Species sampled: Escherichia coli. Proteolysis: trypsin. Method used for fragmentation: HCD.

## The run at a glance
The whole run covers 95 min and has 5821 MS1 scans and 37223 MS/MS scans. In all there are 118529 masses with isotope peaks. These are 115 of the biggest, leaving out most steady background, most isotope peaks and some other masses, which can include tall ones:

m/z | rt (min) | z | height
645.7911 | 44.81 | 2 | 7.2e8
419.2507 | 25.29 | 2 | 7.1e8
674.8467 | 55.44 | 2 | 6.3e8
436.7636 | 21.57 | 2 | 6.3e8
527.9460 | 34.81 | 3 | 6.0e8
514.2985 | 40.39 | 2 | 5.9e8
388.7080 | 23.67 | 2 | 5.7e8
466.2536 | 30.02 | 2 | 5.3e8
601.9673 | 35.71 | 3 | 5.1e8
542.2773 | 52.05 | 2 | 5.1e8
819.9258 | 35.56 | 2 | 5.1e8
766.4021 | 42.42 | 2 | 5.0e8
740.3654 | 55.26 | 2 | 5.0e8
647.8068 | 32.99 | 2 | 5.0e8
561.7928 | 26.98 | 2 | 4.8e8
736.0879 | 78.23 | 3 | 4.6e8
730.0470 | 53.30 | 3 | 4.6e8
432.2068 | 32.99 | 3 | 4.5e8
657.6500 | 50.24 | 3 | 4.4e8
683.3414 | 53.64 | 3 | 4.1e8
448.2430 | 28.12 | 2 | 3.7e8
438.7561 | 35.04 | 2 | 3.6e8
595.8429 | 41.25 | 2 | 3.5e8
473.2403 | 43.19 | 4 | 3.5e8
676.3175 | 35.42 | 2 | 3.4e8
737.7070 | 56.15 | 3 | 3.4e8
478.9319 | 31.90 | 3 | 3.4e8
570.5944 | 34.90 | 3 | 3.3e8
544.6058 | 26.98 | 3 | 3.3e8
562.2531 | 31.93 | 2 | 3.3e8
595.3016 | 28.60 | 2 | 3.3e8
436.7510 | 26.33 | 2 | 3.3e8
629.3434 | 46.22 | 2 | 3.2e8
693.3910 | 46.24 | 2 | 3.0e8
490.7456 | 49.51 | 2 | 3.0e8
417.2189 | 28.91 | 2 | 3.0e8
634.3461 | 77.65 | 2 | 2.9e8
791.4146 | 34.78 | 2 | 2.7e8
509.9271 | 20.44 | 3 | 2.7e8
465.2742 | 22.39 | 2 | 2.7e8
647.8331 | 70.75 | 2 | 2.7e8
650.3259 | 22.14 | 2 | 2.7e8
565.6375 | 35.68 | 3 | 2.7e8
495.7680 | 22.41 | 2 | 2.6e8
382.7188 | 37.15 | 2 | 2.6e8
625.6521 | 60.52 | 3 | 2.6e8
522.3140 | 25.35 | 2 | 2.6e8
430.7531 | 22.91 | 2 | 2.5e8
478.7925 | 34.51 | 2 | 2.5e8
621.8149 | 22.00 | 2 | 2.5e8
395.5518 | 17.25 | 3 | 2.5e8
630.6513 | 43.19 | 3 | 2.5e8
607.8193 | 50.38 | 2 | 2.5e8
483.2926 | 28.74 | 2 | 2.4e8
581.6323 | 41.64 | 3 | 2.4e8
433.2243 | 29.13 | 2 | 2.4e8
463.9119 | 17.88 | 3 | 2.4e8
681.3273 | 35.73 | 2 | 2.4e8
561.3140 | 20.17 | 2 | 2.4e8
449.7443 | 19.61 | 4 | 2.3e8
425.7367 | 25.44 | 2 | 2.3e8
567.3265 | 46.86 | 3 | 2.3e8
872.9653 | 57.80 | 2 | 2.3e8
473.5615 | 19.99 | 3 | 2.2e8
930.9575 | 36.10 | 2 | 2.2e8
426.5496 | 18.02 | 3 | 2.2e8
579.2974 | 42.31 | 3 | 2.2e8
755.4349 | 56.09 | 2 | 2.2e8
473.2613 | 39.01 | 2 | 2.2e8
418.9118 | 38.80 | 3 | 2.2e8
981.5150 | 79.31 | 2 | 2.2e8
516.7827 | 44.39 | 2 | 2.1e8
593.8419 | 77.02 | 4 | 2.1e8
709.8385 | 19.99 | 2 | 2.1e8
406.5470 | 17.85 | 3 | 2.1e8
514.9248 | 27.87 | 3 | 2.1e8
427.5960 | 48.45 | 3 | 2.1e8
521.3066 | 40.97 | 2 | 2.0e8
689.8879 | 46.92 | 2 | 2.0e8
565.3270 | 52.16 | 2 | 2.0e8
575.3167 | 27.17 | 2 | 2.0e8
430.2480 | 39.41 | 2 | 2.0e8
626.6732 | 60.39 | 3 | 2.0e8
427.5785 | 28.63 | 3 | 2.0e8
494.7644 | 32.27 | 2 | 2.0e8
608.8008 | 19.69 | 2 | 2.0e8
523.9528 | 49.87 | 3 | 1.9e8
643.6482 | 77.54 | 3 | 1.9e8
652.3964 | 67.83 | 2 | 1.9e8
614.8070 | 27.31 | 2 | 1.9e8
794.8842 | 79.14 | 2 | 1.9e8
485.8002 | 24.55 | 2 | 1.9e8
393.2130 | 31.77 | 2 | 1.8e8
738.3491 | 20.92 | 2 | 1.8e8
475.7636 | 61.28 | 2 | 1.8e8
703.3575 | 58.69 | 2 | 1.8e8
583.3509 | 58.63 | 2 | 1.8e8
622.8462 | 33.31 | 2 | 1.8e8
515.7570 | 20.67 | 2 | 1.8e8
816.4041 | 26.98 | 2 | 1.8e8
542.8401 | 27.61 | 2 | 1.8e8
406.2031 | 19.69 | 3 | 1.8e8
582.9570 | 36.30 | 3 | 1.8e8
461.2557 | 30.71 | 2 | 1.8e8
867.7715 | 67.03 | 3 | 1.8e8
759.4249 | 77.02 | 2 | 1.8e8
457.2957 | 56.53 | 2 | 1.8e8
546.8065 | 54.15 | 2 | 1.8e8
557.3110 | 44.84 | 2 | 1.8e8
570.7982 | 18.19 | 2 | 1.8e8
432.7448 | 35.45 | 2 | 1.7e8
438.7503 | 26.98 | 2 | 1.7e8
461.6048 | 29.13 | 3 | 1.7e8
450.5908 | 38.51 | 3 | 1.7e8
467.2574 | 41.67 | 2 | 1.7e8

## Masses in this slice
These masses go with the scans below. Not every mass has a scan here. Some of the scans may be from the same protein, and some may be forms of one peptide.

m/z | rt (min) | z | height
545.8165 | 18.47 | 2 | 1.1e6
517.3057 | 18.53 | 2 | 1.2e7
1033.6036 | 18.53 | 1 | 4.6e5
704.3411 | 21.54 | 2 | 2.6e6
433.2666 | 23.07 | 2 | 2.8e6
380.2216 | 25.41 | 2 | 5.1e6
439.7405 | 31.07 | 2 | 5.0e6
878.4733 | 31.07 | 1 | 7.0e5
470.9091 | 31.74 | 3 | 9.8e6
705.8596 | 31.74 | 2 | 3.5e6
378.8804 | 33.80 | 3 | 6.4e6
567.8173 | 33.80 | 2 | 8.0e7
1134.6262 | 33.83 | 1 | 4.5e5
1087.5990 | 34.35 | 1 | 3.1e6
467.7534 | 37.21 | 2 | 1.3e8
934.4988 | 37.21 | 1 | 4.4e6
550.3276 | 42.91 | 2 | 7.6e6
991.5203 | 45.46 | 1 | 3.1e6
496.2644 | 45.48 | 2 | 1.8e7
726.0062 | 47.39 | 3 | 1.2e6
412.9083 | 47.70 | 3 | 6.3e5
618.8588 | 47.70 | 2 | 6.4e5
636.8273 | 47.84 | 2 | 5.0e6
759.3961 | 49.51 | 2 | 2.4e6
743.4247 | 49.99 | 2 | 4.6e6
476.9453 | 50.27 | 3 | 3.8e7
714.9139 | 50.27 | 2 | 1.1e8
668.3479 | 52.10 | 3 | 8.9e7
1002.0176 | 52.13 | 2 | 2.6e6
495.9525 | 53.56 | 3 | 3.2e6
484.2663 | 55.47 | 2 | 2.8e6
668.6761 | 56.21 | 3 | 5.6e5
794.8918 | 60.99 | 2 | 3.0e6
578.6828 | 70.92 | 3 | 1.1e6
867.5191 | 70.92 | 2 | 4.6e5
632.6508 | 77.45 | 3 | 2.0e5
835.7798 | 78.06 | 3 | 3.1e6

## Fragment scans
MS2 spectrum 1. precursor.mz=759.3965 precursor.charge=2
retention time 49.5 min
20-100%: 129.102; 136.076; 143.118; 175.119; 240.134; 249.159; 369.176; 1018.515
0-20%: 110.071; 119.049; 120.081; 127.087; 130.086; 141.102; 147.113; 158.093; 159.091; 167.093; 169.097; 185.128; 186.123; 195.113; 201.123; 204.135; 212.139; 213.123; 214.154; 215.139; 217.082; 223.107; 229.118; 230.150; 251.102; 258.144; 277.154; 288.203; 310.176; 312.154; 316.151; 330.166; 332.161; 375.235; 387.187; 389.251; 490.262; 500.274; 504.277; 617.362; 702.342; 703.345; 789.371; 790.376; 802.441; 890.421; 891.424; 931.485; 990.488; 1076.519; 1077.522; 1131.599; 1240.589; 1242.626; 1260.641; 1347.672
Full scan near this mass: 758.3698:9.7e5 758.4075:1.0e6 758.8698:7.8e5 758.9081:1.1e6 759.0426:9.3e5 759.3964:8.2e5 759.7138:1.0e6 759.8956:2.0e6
Fragment matches: 175.119 [y1]; 288.203 [y2]; 389.251 [y3]; 504.277 [y4]; 617.362 [y5]; 802.441 [y7]; 931.485 [y8]; 1018.515 [y9]; 1131.599 [y10]; 1260.641 [y11]; 1347.672 [y12]; 258.144 [b2]; 387.187 [b3]; 500.274 [b4]; 158.093 [y1-NH3]; 1242.626 [y11-H2O]; 240.134 [b2-H2O]; 369.176 [b3-H2O]; 143.118 [a1]; 230.150 [a2]; 201.123 [internal-LS]; 215.139 [internal-TL]; 217.082 [internal-SE]; 229.118 [internal-ID]; 312.154 [internal-SEL-H2O]; 330.166 [internal-SEL]
Likeliest peptide: (cam)-ISELSEGQIDTLR 0.80

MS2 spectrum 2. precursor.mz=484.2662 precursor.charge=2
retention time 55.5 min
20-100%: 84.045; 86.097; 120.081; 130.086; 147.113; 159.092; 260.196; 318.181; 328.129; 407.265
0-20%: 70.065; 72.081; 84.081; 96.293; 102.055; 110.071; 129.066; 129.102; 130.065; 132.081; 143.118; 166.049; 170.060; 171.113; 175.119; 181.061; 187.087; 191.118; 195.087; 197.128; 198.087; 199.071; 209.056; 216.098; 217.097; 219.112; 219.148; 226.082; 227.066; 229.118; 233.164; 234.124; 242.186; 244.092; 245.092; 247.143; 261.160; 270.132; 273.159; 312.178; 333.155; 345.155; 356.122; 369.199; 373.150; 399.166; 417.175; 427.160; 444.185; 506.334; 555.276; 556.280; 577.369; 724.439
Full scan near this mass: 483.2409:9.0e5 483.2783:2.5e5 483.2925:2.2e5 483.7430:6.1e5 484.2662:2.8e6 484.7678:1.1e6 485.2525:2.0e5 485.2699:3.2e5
Fragment matches: 147.113 [y1]; 260.196 [y2]; 407.265 [y3]; 506.334 [y4]; 577.369 [y5]; 724.439 [y6]; 244.092 [b2]; 129.102 [y1-H2O]; 130.086 [y1-NH3]; 242.186 [y2-H2O]; 226.082 [b2-H2O]; 227.066 [b2-NH3]; 373.150 [b3-H2O]; 444.185 [b4-H2O]; 102.055 [a1]; 216.098 [a2]; 143.118 [internal-AV-CO]; 171.113 [internal-AV]; 191.118 [internal-FA-CO]; 219.112 [internal-FA]; 219.148 [internal-VF-CO]; 233.164 [internal-FL-CO]; 247.143 [internal-VF]; 261.160 [internal-FL]; 318.181 [internal-FAV]; 333.155 [internal-NFA]; 72.081 [imm V]; 84.045 [imm E-H2O]; 84.081 [imm K-NH3]; 86.097 [imm L/I]; 120.081 [imm F]
Likeliest peptide: ENFAVFLK 0.99

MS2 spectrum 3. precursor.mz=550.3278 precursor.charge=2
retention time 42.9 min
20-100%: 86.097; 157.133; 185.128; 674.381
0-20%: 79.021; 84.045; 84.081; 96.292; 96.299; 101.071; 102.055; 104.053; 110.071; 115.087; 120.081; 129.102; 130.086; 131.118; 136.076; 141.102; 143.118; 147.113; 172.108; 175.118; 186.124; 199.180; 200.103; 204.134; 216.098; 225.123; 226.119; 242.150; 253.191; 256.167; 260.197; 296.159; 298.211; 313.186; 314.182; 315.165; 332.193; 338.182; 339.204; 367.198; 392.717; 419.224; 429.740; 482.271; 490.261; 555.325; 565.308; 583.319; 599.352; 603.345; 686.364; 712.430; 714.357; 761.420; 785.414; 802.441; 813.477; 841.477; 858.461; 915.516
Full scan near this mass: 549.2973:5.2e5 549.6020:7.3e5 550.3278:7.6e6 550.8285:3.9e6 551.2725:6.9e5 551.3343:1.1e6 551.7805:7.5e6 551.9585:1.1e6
Fragment matches: 147.113 [y1]; 204.134 [y2]; 332.193 [y3]; 419.224 [y4]; 490.261 [y5]; 603.345 [y6]; 674.381 [y7]; 802.441 [y8]; 915.516 [y9]; 185.128 [b2]; 298.211 [b3]; 129.102 [y1-H2O]; 130.086 [y1-NH3]; 186.124 [y2-H2O]; 314.182 [y3-H2O]; 315.165 [y3-NH3]; 785.414 [y8-NH3]; 392.717 [y8-H2O 2+]; 157.133 [a2]; 172.108 [internal-QA-CO]; 200.103 [internal-QA]; 216.098 [internal-SQ]; 242.150 [internal-LQ]; 256.167 [internal-ALA]; 313.186 [internal-LQA]; 84.045 [imm Q-NH3]; 84.081 [imm K-NH3]; 86.097 [imm L/I]; 101.071 [imm Q]
Likeliest peptide: ALLQALASQGK 0.99

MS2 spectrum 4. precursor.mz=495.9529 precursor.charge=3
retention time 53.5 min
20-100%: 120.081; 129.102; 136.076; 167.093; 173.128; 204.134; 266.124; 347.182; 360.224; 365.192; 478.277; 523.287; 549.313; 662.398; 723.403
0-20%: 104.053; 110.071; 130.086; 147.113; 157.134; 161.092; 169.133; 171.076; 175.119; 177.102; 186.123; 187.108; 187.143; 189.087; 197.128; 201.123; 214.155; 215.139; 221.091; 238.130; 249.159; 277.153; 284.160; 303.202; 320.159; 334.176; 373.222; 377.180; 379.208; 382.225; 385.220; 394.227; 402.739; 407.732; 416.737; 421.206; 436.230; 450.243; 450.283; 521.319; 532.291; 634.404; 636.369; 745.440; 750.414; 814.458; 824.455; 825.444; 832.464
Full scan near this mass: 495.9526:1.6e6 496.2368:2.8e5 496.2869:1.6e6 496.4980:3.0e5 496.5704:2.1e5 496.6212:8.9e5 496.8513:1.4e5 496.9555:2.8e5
Fragment matches: 147.113 [y1]; 204.134 [y2]; 303.202 [y3]; 360.224 [y4]; 523.287 [y5]; 636.369 [y6]; 723.403 [y7]; 824.455 [y8]; 266.124 [b2]; 365.192 [b3]; 478.277 [b4]; 549.313 [b5]; 662.398 [b6]; 382.225 [b7 2+]; 129.102 [y1-H2O]; 130.086 [y1-NH3]; 186.123 [y2-H2O]; 187.108 [y2-NH3]; 347.182 [b3-H2O]; 745.440 [b7-H2O]; 373.222 [b7-H2O 2+]; 832.464 [b8-H2O]; 416.737 [b8-H2O 2+]; 167.093 [a1]; 238.130 [a2]; 450.283 [a4]; 521.319 [a5]; 634.404 [a6]; 161.092 [internal-TS-CO]; 171.076 [internal-TS-H2O]; 173.128 [internal-SI-CO]; 187.143 [internal-LT-CO]; 189.087 [internal-TS]; 197.128 [internal-LT-H2O]; 201.123 [internal-SI]; 215.139 [internal-LT]; 221.091 [internal-YG]; 249.159 [internal-IY-CO]; 277.153 [internal-IY]; 320.159 [internal-YGV]; 334.176 [internal-IYG]; 377.180 [internal-YGVG]; 421.206 [internal-SIYG]; 110.071 [imm H]; 136.076 [imm Y]
Likeliest peptide: (cam)-HAVIALTSIYGVGK 0.45 / H(cam)AVIALTSIYGVGK 0.30
These differ only in where the modification sits.

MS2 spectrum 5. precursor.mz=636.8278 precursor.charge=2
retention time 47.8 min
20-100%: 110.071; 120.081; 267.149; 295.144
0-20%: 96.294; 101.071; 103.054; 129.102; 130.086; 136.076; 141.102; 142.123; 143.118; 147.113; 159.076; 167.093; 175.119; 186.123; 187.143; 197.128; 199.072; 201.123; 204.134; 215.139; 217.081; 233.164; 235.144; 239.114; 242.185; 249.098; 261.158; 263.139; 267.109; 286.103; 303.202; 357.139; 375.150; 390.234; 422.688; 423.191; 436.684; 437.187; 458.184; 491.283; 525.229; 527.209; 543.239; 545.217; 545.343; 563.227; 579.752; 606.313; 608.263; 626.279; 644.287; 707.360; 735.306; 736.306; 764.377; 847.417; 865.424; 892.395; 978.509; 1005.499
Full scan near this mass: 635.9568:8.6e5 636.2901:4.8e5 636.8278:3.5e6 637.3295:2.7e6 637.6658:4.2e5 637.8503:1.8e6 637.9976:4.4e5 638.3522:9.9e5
Fragment matches: 147.113 [y1]; 204.134 [y2]; 303.202 [y3]; 390.234 [y4]; 491.283 [y5]; 606.313 [y6]; 707.360 [y7]; 764.377 [y8]; 865.424 [y9]; 978.509 [y10]; 295.144 [b2]; 129.102 [y1-H2O]; 130.086 [y1-NH3]; 186.123 [y2-H2O]; 847.417 [y9-H2O]; 267.149 [a2]; 159.076 [internal-TG]; 187.143 [internal-IT-CO]; 197.128 [internal-IT-H2O]; 199.072 [internal-TD-H2O]; 215.139 [internal-IT]; 217.081 [internal-TD]; 233.164 [internal-FI-CO]; 261.158 [internal-FI]; 375.150 [internal-TGTD]; 120.081 [imm F]
Likeliest peptide: FFITGTDTSVGK 0.99

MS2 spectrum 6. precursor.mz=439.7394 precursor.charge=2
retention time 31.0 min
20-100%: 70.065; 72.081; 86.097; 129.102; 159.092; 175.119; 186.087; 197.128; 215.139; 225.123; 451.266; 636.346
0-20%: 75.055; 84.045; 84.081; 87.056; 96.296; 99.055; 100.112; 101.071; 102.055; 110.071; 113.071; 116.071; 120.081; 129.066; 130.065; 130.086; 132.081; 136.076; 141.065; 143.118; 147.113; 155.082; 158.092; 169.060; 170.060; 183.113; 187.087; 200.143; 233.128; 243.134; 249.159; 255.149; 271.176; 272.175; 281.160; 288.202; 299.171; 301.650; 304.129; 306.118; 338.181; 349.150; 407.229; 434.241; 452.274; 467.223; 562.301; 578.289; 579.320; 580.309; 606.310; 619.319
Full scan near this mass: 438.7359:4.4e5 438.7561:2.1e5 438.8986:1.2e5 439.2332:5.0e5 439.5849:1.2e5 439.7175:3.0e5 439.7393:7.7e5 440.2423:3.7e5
Fragment matches: 175.119 [y1]; 288.202 [y2]; 451.266 [y3]; 579.320 [y4]; 636.346 [y5]; 243.134 [b2]; 158.092 [y1-NH3]; 271.176 [y2-NH3]; 434.241 [y3-NH3]; 562.301 [y4-NH3]; 619.319 [y5-NH3]; 225.123 [b2-H2O]; 102.055 [a1]; 215.139 [a2]; 186.087 [internal-GQ]; 299.171 [internal-LGQ]; 349.150 [internal-GQY]; 84.045 [imm E-H2O]; 86.097 [imm L/I]; 101.071 [imm Q]; 136.076 [imm Y]
Likeliest peptide: ELGQYIR 0.90

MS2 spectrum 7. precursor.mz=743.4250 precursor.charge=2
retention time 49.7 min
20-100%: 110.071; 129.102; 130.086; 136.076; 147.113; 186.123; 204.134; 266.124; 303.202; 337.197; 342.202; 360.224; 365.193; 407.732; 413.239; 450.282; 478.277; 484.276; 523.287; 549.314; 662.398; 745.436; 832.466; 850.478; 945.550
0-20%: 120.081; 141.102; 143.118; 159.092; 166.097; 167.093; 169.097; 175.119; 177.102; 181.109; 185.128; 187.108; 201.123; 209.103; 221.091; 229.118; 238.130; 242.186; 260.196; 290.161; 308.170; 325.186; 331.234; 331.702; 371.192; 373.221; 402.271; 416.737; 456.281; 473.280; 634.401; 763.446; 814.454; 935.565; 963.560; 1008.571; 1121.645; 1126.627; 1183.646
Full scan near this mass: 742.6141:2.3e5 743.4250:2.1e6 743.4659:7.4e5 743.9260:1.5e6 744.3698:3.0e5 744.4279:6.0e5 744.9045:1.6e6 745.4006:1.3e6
Fragment matches: 147.113 [y1]; 204.134 [y2]; 303.202 [y3]; 360.224 [y4]; 523.287 [y5]; 1008.571 [y10]; 1121.645 [y11]; 266.124 [b2]; 365.193 [b3]; 478.277 [b4]; 549.314 [b5]; 662.398 [b6]; 763.446 [b7]; 850.478 [b8]; 963.560 [b9]; 1126.627 [b10]; 1183.646 [b11]; 129.102 [y1-H2O]; 130.086 [y1-NH3]; 186.123 [y2-H2O]; 187.108 [y2-NH3]; 745.436 [b7-H2O]; 373.221 [b7-H2O 2+]; 832.466 [b8-H2O]; 416.737 [b8-H2O 2+]; 945.550 [b9-H2O]; 473.280 [b9-H2O 2+]; 167.093 [a1]; 238.130 [a2]; 337.197 [a3]; 450.282 [a4]; 634.401 [a6]; 935.565 [a9]; 185.128 [internal-IA]; 201.123 [internal-SI]; 221.091 [internal-YG]; 110.071 [imm H]; 136.076 [imm Y]
Likeliest peptide: H(cam)AVIALTSIYGVGK 0.30 / (cam)-HAVIALTSIYGVGK 0.25
These differ only in where the modification sits.

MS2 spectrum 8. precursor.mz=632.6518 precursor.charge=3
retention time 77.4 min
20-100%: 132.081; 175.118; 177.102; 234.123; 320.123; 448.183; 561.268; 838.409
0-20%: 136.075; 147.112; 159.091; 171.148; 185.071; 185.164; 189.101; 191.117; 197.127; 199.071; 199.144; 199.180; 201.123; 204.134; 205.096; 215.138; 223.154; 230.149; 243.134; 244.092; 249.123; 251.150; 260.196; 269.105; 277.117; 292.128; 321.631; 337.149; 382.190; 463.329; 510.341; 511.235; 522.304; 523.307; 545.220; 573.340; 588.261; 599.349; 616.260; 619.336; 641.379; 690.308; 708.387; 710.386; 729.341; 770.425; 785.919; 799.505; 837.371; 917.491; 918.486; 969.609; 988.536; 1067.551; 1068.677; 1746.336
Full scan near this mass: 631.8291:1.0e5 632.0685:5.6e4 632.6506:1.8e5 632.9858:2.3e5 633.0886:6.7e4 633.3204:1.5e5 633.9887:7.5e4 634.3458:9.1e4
Fragment matches: 147.112 [y1]; 260.196 [y2]; 510.341 [y4]; 641.379 [y5]; 770.425 [y6]; 917.491 [y7]; 988.536 [y8]; 205.096 [b1]; 320.123 [b2]; 448.183 [b3]; 561.268 [b4]; 690.308 [b5]; 837.371 [b6]; 177.102 [a1]; 292.128 [a2]; 382.190 [internal-MHI]; 511.235 [internal-EMHI]; 545.220 [internal-FEMH]
Likeliest peptide: (cam)-FDQIEFAAFEMHILK 0.90

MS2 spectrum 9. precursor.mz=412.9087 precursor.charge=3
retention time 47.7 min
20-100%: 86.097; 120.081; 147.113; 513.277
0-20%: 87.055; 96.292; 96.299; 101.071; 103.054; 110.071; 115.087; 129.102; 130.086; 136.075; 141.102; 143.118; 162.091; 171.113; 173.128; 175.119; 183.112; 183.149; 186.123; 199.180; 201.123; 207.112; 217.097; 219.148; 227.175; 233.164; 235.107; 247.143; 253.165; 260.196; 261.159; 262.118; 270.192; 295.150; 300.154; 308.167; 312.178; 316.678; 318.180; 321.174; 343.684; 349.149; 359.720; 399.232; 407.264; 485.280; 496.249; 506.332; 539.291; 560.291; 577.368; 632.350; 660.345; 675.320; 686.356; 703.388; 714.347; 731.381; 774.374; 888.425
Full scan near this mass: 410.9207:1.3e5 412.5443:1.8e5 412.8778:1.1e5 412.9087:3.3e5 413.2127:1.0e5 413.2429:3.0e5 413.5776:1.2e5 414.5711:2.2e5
Against scan 2, this peptide measures about 269.19 Da heavier. The peaks in common include that scan's y1, y2, y3, y4 and y5. Shifted by that mass: scan 2's b2 to 513.277 (b4 here).
Fragment matches: 147.113 [y1]; 260.196 [y2]; 407.264 [y3]; 506.332 [y4]; 577.368 [y5]; 270.192 [b2]; 399.232 [b3]; 513.277 [b4]; 660.345 [b5]; 731.381 [b6]; 129.102 [y1-H2O]; 130.086 [y1-NH3]; 253.165 [b2-NH3]; 496.249 [b4-NH3]; 485.280 [a4]; 632.350 [a5]; 703.388 [a6]; 143.118 [internal-AV-CO]; 171.113 [internal-AV]; 219.148 [internal-VF-CO]; 233.164 [internal-FL-CO]; 247.143 [internal-VF]; 261.159 [internal-FL]; 262.118 [internal-NF]; 318.180 [internal-FAV]; 86.097 [imm L/I]; 87.055 [imm N]; 120.081 [imm F]
Likeliest peptide: LRENFAVFLK 0.99

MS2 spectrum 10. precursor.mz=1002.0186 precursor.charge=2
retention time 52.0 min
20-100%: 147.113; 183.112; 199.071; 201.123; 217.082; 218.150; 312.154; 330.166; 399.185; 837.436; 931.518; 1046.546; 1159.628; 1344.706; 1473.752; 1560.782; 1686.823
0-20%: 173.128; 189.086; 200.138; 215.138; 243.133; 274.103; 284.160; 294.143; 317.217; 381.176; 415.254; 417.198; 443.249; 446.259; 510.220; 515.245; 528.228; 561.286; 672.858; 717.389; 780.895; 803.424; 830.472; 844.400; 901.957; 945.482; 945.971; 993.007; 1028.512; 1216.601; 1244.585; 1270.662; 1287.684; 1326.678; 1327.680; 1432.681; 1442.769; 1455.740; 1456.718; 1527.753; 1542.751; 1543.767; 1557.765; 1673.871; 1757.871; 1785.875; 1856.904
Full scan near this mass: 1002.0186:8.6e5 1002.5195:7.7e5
Fragment matches: 147.113 [y1]; 218.150 [y2]; 317.217 [y3]; 446.259 [y4]; 561.286 [y5]; 717.389 [y6]; 830.472 [y7]; 931.518 [y8]; 1046.546 [y9]; 1159.628 [y10]; 1287.684 [y11]; 1344.706 [y12]; 672.858 [y12 2+]; 1473.752 [y13]; 1560.782 [y14]; 780.895 [y14 2+]; 1673.871 [y15]; 837.436 [y15 2+]; 901.957 [y16 2+]; 945.482 [y17 2+]; 201.123 [b2]; 330.166 [b3]; 443.249 [b4]; 844.400 [b8]; 1557.765 [b14]; 1686.823 [b15]; 1785.875 [b16]; 1856.904 [b17]; 200.138 [y2-H2O]; 1270.662 [y11-NH3]; 1327.680 [y12-NH3]; 1455.740 [y13-H2O]; 1456.718 [y13-NH3]; 1543.767 [y14-NH3]; 183.112 [b2-H2O]; 312.154 [b3-H2O]; 173.128 [a2]; 415.254 [a4]; 993.007 [prec-H2O 2+]; 189.086 [internal-SE-CO]; 199.071 [internal-SE-H2O]; 215.138 [internal-TL]; 217.082 [internal-SE]; 243.133 [internal-EL]; 274.103 [internal-SEG]; 417.198 [internal-SELS]
Likeliest peptide: ISELSEGQIDTLRDEVAK 0.99

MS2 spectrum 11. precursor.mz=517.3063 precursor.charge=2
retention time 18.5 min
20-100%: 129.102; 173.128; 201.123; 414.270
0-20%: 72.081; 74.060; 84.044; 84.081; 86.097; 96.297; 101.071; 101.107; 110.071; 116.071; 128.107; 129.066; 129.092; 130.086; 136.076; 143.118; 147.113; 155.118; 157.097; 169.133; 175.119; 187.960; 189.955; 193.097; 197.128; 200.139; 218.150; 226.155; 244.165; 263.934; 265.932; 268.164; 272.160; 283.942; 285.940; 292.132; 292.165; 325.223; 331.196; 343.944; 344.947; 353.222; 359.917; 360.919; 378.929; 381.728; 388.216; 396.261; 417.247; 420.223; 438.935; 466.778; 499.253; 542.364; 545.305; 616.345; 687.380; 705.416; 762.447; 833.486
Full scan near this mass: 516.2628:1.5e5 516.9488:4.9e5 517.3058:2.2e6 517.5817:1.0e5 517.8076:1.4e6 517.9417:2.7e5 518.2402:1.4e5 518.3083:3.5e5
Fragment matches: 147.113 [y1]; 218.150 [y2]; 414.270 [y4]; 542.364 [y5]; 762.447 [y7]; 381.728 [y7 2+]; 833.486 [y8]; 417.247 [y8 2+]; 466.778 [y9 2+]; 201.123 [b2]; 272.160 [b3]; 129.102 [y1-H2O]; 130.086 [y1-NH3]; 200.139 [y2-H2O]; 396.261 [y4-H2O]; 74.060 [a1]; 173.128 [a2]; 244.165 [a3]; 101.071 [internal-AG-CO]; 129.066 [internal-AG]; 169.133 [internal-PV-CO]; 197.128 [internal-PV]; 226.155 [internal-KP]; 268.164 [internal-PVA]; 292.165 [internal-YK]; 325.223 [internal-KPV]; 420.223 [internal-AGYK]; 72.081 [imm V]; 84.081 [imm K-NH3]; 101.107 [imm K]; 136.076 [imm Y]
Likeliest peptide: TVAGYKPVAK 0.99

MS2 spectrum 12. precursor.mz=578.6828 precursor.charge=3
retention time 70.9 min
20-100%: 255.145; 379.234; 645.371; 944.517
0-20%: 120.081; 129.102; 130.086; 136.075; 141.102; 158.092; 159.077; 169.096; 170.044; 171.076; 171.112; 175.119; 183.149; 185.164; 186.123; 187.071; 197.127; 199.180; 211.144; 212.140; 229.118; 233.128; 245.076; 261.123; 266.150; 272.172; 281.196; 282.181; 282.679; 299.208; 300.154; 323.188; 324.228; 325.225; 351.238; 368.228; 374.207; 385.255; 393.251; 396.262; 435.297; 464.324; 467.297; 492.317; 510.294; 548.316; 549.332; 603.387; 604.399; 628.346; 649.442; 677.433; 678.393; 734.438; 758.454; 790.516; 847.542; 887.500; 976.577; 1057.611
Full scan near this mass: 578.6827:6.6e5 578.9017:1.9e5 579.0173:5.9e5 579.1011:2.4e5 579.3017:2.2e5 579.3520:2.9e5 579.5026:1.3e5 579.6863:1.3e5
Fragment matches: 175.119 [y1]; 272.172 [y2]; 385.255 [y3]; 548.316 [y4]; 645.371 [y5]; 323.188 [y5 2+]; 758.454 [y6]; 887.500 [y7]; 944.517 [y8]; 1057.611 [y9]; 186.123 [b1]; 299.208 [b2]; 396.262 [b3]; 467.297 [b4]; 282.679 [b5 2+]; 677.433 [b6]; 790.516 [b7]; 847.542 [b8]; 976.577 [b9]; 158.092 [y1-NH3]; 255.145 [y2-NH3]; 368.228 [y3-NH3]; 266.150 [y4-NH3 2+]; 628.346 [y5-NH3]; 281.196 [b2-H2O]; 282.181 [b2-NH3]; 141.102 [b2-H2O 2+]; 379.234 [b3-NH3]; 649.442 [a6]; 159.077 [internal-GE-CO]; 169.096 [internal-PA]; 171.112 [internal-IG]; 183.149 [internal-LP-CO]; 187.071 [internal-GE]; 211.144 [internal-LP]; 233.128 [internal-PY-CO]; 261.123 [internal-PY]; 300.154 [internal-IGE]; 324.228 [internal-PLI]; 374.207 [internal-LPY]; 492.317 [internal-PAPLI]; 510.294 [internal-PLIGE]; 136.075 [imm Y]
Likeliest peptide: (cam)-KLPAPLIGELPYLPR 0.90

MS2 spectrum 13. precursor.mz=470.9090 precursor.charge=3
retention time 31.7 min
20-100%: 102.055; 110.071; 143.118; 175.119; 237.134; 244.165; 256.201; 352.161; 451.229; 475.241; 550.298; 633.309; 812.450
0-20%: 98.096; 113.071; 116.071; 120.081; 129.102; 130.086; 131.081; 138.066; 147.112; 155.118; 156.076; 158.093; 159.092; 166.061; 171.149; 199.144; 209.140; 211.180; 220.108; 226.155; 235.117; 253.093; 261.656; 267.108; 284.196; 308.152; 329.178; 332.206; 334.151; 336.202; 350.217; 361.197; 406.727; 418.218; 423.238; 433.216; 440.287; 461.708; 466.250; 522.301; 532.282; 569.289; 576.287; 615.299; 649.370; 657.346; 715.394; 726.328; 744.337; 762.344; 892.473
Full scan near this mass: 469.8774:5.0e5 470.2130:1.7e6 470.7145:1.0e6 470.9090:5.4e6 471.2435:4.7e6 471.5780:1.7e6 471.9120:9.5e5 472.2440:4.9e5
Fragment matches: 175.119 [y1]; 361.197 [y2]; 418.218 [y3]; 475.241 [y4]; 576.287 [y5]; 633.309 [y6]; 762.344 [y7]; 352.161 [b3]; 451.229 [b4]; 550.298 [b5]; 649.370 [b6]; 158.093 [y1-NH3]; 615.299 [y6-H2O]; 308.152 [y6-H2O 2+]; 744.337 [y7-H2O]; 334.151 [b3-H2O]; 433.216 [b4-H2O]; 532.282 [b5-H2O]; 522.301 [a5]; 171.149 [internal-VV-CO]; 199.144 [internal-VV]; 209.140 [internal-HV-CO]; 237.134 [internal-HV]; 253.093 [internal-DH]; 336.202 [internal-HVV]; 102.055 [imm E]; 110.071 [imm H]; 159.092 [imm W]
Likeliest peptide: VDHVVVEGTGGWR 0.98

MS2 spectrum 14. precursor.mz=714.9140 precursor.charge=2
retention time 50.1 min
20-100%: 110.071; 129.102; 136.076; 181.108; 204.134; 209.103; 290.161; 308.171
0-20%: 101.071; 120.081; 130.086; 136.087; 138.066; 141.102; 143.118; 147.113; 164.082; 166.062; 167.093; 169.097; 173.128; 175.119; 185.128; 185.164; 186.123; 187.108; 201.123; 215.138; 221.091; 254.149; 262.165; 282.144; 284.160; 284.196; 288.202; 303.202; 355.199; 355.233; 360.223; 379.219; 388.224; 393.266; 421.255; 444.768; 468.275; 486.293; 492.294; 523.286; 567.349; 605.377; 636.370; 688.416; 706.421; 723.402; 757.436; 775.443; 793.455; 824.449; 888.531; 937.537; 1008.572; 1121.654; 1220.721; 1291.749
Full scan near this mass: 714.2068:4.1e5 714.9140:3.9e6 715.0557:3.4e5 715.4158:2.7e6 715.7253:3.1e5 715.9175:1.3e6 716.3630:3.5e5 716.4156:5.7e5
Fragment matches: 147.113 [y1]; 204.134 [y2]; 303.202 [y3]; 360.223 [y4]; 523.286 [y5]; 636.370 [y6]; 723.402 [y7]; 824.449 [y8]; 937.537 [y9]; 1008.572 [y10]; 1121.654 [y11]; 1220.721 [y12]; 1291.749 [y13]; 209.103 [b2]; 308.171 [b3]; 421.255 [b4]; 492.294 [b5]; 605.377 [b6]; 706.421 [b7]; 793.455 [b8]; 129.102 [y1-H2O]; 130.086 [y1-NH3]; 186.123 [y2-H2O]; 187.108 [y2-NH3]; 290.161 [b3-H2O]; 688.416 [b7-H2O]; 775.443 [b8-H2O]; 388.224 [b8-H2O 2+]; 888.531 [b9-H2O]; 444.768 [b9-H2O 2+]; 181.108 [a2]; 173.128 [internal-SI-CO]; 185.128 [internal-IA]; 201.123 [internal-SI]; 215.138 [internal-LT]; 221.091 [internal-YG]; 284.196 [internal-AVI]; 355.233 [internal-AVIA]; 110.071 [imm H]; 136.076 [imm Y]
Likeliest peptide: HAVIALTSIYGVGK 0.99

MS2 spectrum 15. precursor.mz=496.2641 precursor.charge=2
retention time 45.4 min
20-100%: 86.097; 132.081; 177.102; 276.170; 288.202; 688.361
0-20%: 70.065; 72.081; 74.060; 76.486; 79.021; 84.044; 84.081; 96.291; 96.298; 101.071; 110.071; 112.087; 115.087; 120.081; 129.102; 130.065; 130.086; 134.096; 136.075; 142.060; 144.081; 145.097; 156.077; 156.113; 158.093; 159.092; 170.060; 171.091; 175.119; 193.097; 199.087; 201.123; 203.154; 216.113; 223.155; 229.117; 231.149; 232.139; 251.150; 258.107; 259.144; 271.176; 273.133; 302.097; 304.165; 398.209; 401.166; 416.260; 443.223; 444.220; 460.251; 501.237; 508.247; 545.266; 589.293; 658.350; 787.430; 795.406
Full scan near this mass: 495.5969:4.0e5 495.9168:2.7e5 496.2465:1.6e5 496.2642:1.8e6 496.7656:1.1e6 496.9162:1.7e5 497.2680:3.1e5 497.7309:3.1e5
Fragment matches: 175.119 [y1]; 288.202 [y2]; 460.251 [y4]; 688.361 [y6]; 787.430 [y7]; 304.165 [b2]; 589.293 [b5]; 158.093 [y1-NH3]; 271.176 [y2-NH3]; 443.223 [y4-NH3]; 177.102 [a1]; 276.170 [a2]; 201.123 [internal-VE-CO]; 229.117 [internal-VE]; 302.097 [internal-EGD]; 401.166 [internal-VEGD]; 72.081 [imm V]; 84.044 [imm E-H2O]; 86.097 [imm L/I]; 112.087 [imm R-NH3]; 120.081 [imm F]
Likeliest peptide: (cam)-FVVEGDLR 0.90

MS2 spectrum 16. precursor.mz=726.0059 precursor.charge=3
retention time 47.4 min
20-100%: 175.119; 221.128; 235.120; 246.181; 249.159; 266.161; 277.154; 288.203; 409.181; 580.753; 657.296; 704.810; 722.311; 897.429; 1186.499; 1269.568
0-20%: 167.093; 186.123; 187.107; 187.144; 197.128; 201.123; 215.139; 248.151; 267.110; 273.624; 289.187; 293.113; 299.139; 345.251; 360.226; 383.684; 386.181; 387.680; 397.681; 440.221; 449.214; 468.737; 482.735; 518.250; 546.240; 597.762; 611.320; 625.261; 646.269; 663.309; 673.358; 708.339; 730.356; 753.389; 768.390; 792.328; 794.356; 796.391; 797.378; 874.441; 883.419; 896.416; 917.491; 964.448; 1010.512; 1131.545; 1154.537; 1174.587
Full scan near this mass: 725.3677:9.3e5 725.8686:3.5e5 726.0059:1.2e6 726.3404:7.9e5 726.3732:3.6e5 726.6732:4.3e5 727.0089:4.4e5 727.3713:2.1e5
Fragment matches: 246.181 [y2]; 345.251 [y3]; 768.390 [y6]; 883.419 [y7]; 1154.537 [y10]; 1269.568 [y11]; 964.448 [y17 2+]; 386.181 [b3]; 657.296 [b6]; 794.356 [b7]; 397.681 [b7 2+]; 597.762 [b11 2+]; 704.810 [b13 2+]; 482.735 [y8-H2O 2+]; 221.128 [a2]; 409.181 [internal-HEAA]
Likeliest peptide: TFHEAAHLN(deam)GDVDMYEVVK 0.99

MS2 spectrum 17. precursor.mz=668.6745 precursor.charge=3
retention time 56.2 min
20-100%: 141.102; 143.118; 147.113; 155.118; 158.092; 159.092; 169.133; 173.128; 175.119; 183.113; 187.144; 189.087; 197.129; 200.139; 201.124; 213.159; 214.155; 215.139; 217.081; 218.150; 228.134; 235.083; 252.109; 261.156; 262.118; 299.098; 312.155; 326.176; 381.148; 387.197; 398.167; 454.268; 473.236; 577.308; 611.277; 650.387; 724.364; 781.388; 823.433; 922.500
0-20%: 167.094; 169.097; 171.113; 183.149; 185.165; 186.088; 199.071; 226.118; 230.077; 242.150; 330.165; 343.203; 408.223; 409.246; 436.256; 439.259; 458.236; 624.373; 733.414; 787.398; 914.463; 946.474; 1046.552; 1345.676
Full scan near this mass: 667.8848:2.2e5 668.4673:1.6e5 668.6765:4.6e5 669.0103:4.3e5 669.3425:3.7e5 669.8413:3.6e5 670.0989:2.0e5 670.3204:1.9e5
Relative to scan 10, the neutral mass is about 0.98 Da heavier. Shared peaks include that scan's b2, b3, y1, y2 and y9. Moved by the same mass, divided by the ion's charge: scan 10's y14 2+ to 781.388.
Fragment matches: 147.113 [y1]; 218.150 [y2]; 1046.552 [y9]; 781.388 [y14 2+]; 201.124 [b2]; 330.165 [b3]; 200.139 [y2-H2O]; 183.113 [b2-H2O]; 312.155 [b3-H2O]; 173.128 [a2]
Likeliest peptide: ISELSEGQ(deam)IDTLRDEVAK 0.85

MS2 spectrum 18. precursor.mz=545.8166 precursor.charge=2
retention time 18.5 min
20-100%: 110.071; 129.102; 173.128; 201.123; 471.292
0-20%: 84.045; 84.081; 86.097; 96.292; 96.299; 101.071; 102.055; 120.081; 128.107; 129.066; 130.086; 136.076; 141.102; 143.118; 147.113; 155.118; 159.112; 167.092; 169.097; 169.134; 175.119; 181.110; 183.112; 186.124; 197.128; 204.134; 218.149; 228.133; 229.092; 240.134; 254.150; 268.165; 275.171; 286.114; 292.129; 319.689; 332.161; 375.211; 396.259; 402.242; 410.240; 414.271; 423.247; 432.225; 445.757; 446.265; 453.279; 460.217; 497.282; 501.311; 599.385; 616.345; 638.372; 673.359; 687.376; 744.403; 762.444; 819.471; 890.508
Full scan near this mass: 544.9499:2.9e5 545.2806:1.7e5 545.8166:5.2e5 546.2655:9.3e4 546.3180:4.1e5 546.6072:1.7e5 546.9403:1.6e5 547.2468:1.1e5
Against scan 11, the neutral mass is about 57.02 Da heavier. The peaks in common include scan 11's b2, y1, y2 and y4. Shifted by that mass, divided by the ion's charge: that scan's y5 to 599.385, y7 to 819.471, y7 2+ to 410.240, y8 to 890.508, y8 2+ to 445.757.
Fragment matches: 147.113 [y1]; 218.149 [y2]; 414.271 [y4]; 599.385 [y5]; 762.444 [y6]; 819.471 [y7]; 410.240 [y7 2+]; 890.508 [y8]; 445.757 [y8 2+]; 201.123 [b2]; 129.102 [y1-H2O]; 130.086 [y1-NH3]; 396.259 [y4-H2O]; 183.112 [b2-H2O]; 254.150 [b3-H2O]; 173.128 [a2]; 101.071 [internal-AG-CO]; 129.066 [internal-AG]; 169.134 [internal-PV-CO]; 197.128 [internal-PV]; 228.133 [internal-VAG]; 268.165 [internal-PVA]; 292.129 [internal-AGY]; 453.279 [internal-K(cam)PVA]; 84.081 [imm K-NH3]; 136.076 [imm Y]
Likeliest peptide: TVAGYK(cam)PVAK 0.70

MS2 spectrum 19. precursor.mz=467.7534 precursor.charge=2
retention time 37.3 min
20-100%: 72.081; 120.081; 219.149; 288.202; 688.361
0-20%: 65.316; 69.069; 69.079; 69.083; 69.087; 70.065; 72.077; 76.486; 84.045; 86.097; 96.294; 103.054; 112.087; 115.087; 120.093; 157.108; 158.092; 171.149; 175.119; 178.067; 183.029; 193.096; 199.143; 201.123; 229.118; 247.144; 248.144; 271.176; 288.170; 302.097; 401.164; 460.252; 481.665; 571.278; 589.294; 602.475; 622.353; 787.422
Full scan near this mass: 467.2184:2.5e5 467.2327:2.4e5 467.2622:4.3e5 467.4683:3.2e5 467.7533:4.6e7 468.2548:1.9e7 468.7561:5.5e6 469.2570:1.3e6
Relative to scan 15, the neutral mass is about 57.02 Da lighter. The peaks in common include that scan's y1, y2, y4, y6 and y7. Moved by the same mass: that scan's b2 to 247.144.
Fragment matches: 175.119 [y1]; 288.202 [y2]; 460.252 [y4]; 589.294 [y5]; 688.361 [y6]; 787.422 [y7]; 247.144 [b2]; 157.108 [y1-H2O]; 158.092 [y1-NH3]; 271.176 [y2-NH3]; 571.278 [y5-H2O]; 219.149 [a2]; 171.149 [internal-VV-CO]; 199.143 [internal-VV]; 201.123 [internal-VE-CO]; 229.118 [internal-VE]; 302.097 [internal-EGD]; 401.164 [internal-VEGD]; 72.081 [imm V]; 84.045 [imm E-H2O]; 86.097 [imm L/I]; 112.087 [imm R-NH3]; 120.081 [imm F]
Likeliest peptide: FVVEGDLR 0.99

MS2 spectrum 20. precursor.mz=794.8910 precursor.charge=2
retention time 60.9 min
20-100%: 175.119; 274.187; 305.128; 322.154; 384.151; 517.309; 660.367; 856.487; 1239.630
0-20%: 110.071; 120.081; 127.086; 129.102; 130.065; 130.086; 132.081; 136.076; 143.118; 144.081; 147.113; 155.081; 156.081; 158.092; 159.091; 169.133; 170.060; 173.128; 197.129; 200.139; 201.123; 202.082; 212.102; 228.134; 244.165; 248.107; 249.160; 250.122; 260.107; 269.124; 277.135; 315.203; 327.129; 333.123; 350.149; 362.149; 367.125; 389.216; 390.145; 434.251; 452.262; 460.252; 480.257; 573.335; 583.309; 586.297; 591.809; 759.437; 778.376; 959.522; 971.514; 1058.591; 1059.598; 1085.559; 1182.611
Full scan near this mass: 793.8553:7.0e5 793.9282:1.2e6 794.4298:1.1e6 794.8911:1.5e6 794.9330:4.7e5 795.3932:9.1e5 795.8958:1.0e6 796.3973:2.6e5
Fragment matches: 175.119 [y1]; 274.187 [y2]; 389.216 [y3]; 460.252 [y4]; 573.335 [y5]; 660.367 [y6]; 759.437 [y7]; 856.487 [y8]; 971.514 [y9]; 1085.559 [y10]; 1182.611 [y11]; 591.809 [y11 2+]; 1239.630 [y12]; 350.149 [b2]; 158.092 [y1-NH3]; 322.154 [a2]; 127.086 [internal-GP-CO]; 155.081 [internal-GP]; 169.133 [internal-PV-CO]; 173.128 [internal-SL-CO]; 197.129 [internal-PV]; 201.123 [internal-SL]; 212.102 [internal-PN]; 269.124 [internal-GPN]; 327.129 [internal-PND]; 384.151 [internal-GPND]; 583.309 [internal-PVSLAD]; 136.076 [imm Y]; 159.091 [imm W]
Likeliest peptide: WYGPNDPVSLADVR 0.99

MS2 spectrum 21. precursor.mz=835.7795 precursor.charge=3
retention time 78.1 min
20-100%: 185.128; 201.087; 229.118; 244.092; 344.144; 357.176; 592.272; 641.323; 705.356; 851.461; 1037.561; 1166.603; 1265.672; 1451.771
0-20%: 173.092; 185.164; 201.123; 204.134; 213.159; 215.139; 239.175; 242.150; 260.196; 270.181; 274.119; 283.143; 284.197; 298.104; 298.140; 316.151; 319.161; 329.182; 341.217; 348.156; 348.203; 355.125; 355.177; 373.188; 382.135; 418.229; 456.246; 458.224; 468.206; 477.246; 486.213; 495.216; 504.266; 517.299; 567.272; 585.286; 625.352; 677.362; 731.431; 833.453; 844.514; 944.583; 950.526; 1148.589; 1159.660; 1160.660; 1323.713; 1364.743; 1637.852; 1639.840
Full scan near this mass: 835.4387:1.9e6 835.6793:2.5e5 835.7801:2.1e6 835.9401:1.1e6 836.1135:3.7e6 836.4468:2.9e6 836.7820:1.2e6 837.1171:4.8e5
Fragment matches: 260.196 [y2]; 504.266 [y4]; 641.323 [y5]; 851.461 [y7]; 950.526 [y8]; 1037.561 [y9]; 1166.603 [y10]; 1265.672 [y11]; 1364.743 [y12]; 1451.771 [y13]; 1637.852 [y14]; 185.128 [b2]; 284.197 [b3]; 833.453 [y7-H2O]; 1148.589 [y10-H2O]; 242.150 [internal-AGL]; 244.092 [internal-DAG]; 270.181 [internal-GLV]; 298.140 [internal-VES-H2O]; 316.151 [internal-VES]; 341.217 [internal-AGLV]; 344.144 [internal-VED]; 348.203 [internal-PIH]; 355.177 [internal-VWS-H2O]; 357.176 [internal-DAGL]; 373.188 [internal-VWS]; 382.135 [internal-HED]; 477.246 [internal-PIHE]; 495.216 [internal-IHED]; 592.272 [internal-PIHED]; 705.356 [internal-PIHEDI]
Likeliest peptide: AIVEDAGLVWSVVESVPIHEDIK 0.99
Another precursor seems to contribute: AEFYSEVLTIVVDGK, charge 2, m/z 835.44; its peaks: 201.087 [b2]; 204.134 [y2]; 319.161 [y3]; 348.156 [b3]; 418.229 [y4]; 517.299 [y5]; 731.431 [y7]; 844.514 [y8]; 1159.660 [y11]

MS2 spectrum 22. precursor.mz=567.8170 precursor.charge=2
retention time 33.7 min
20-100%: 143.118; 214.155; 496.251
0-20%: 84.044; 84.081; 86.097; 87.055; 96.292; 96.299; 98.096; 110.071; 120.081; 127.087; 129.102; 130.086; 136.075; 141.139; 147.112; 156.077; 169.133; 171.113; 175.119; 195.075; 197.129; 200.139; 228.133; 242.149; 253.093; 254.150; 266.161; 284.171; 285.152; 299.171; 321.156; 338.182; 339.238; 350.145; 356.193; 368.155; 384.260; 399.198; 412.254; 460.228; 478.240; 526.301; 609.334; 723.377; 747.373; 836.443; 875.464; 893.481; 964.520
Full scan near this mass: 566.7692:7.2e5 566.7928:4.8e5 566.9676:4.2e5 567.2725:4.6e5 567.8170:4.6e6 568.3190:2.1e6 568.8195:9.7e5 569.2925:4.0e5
Fragment matches: 147.112 [y1]; 284.171 [y2]; 399.198 [y3]; 496.251 [y4]; 609.334 [y5]; 723.377 [y6]; 893.481 [y8]; 964.520 [y9]; 171.113 [b1]; 242.149 [b2]; 299.171 [b3]; 412.254 [b4]; 526.301 [b5]; 129.102 [y1-H2O]; 130.086 [y1-NH3]; 266.161 [y2-H2O]; 478.240 [y4-H2O]; 875.464 [y8-H2O]; 143.118 [a1]; 214.155 [a2]; 384.260 [a4]; 200.139 [internal-IN-CO]; 228.133 [internal-IN]; 253.093 [internal-DH]; 350.145 [internal-PDH]; 356.193 [internal-AGIN]; 84.081 [imm K-NH3]; 86.097 [imm L/I]; 87.055 [imm N]; 110.071 [imm H]
Likeliest peptide: (cam)-IAGINIPDHK 0.90

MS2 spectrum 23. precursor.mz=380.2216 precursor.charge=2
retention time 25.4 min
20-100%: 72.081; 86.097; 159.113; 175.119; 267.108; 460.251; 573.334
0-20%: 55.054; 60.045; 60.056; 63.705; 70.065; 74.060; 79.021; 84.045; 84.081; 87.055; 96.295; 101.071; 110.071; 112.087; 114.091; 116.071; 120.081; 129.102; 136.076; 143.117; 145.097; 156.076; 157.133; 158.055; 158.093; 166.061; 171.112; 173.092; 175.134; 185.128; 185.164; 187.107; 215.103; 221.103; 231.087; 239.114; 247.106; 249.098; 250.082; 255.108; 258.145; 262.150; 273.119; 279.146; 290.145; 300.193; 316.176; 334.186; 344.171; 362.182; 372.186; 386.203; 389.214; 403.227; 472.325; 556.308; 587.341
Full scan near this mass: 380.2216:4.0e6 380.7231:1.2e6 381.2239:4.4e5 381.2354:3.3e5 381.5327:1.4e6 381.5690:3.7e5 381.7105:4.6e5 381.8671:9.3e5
Fragment matches: 175.119 [y1]; 290.145 [y2]; 389.214 [y3]; 460.251 [y4]; 573.334 [y5]; 187.107 [b2]; 300.193 [b3]; 158.093 [y1-NH3]; 273.119 [y2-NH3]; 372.186 [y3-NH3]; 556.308 [y5-NH3]; 60.045 [a1]; 159.113 [a2]; 143.117 [internal-AV-CO]; 157.133 [internal-LA-CO]; 171.112 [internal-AV]; 185.128 [internal-LA]; 215.103 [internal-VD]; 72.081 [imm V]; 86.097 [imm L/I]; 112.087 [imm R-NH3]
Likeliest peptide: SVLAVDR 0.70

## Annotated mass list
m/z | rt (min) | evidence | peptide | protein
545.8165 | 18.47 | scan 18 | TVAGYK(cam)PVAK (uncertain) | bioD2, if the peptide is right
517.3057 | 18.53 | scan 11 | TVAGYKPVAK | bioD2
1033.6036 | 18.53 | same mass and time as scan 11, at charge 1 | TVAGYKPVAK | bioD2
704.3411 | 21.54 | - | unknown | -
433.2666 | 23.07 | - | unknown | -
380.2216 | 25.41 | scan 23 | SVLAVDR (uncertain) | bioD2, if the peptide is right
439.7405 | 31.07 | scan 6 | ELGQYIR | bioD2
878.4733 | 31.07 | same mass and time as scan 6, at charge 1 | ELGQYIR | bioD2
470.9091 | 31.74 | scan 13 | VDHVVVEGTGGWR | bioD2
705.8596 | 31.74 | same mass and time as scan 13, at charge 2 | VDHVVVEGTGGWR | bioD2
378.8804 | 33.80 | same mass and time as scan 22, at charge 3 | (cam)-IAGINIPDHK | rpsM
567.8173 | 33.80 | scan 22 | (cam)-IAGINIPDHK | rpsM
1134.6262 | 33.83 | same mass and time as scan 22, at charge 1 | (cam)-IAGINIPDHK | rpsM
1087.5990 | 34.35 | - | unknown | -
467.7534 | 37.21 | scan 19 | FVVEGDLR | rpsM
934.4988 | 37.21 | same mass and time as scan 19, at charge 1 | FVVEGDLR | rpsM
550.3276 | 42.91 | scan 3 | ALLQALASQGK | bioD2
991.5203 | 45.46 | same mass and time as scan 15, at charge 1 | (cam)-FVVEGDLR | rpsM
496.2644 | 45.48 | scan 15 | (cam)-FVVEGDLR | rpsM
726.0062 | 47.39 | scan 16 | TFHEAAHLN(deam)GDVDMYEVVK | uxuA
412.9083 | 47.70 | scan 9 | LRENFAVFLK | uxuA
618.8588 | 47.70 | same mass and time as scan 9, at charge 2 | LRENFAVFLK | uxuA
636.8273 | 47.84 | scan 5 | FFITGTDTSVGK | bioD2
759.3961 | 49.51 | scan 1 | (cam)-ISELSEGQIDTLR (uncertain) | rpsM, if the peptide is right
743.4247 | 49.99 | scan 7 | H(cam)AVIALTSIYGVGK (only a guess) | rpsM, if the peptide is right
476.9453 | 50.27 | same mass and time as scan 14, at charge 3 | HAVIALTSIYGVGK | rpsM
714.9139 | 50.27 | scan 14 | HAVIALTSIYGVGK | rpsM
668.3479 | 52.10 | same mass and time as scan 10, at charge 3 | ISELSEGQIDTLRDEVAK | rpsM
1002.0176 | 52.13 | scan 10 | ISELSEGQIDTLRDEVAK | rpsM
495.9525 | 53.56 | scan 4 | (cam)-HAVIALTSIYGVGK (only a guess) | rpsM, if the peptide is right
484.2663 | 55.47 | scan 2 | ENFAVFLK | uxuA
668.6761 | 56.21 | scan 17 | ISELSEGQ(deam)IDTLRDEVAK | rpsM
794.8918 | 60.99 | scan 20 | WYGPNDPVSLADVR | uxuA
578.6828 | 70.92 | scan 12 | (cam)-KLPAPLIGELPYLPR | bioD2
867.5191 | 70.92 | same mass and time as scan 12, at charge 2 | (cam)-KLPAPLIGELPYLPR | bioD2
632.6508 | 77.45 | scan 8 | (cam)-FDQIEFAAFEMHILK | uxuA
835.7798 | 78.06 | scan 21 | AIVEDAGLVWSVVESVPIHEDIK | uxuA

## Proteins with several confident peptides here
- Scans 2, 8, 9, 16, 20 and 21: 6 peptides of Mannonate dehydratase (uxuA, Q8XEG9). These scans cover residues 7-20, 50-72, 128-142, 208-217 and 310-328 of its 394 residues.
- Scans 3, 5, 6, 11, 12 and 13: 6 peptides of ATP-dependent dethiobiotin synthetase BioD 2 (bioD2, P0A6F0). These scans cover residues 5-16, 22-42, 106-118, 191-205 and 210-216 of its 231 residues. Scans 18 and 23 may belong here too.
- Scans 10, 14, 15, 17, 19 and 22: 4 peptides of Small ribosomal subunit protein uS13 (rpsM, P0A7T1). These scans cover residues 4-27 and 45-70 of its 118 residues. Scans 1, 4 and 7 may belong here too.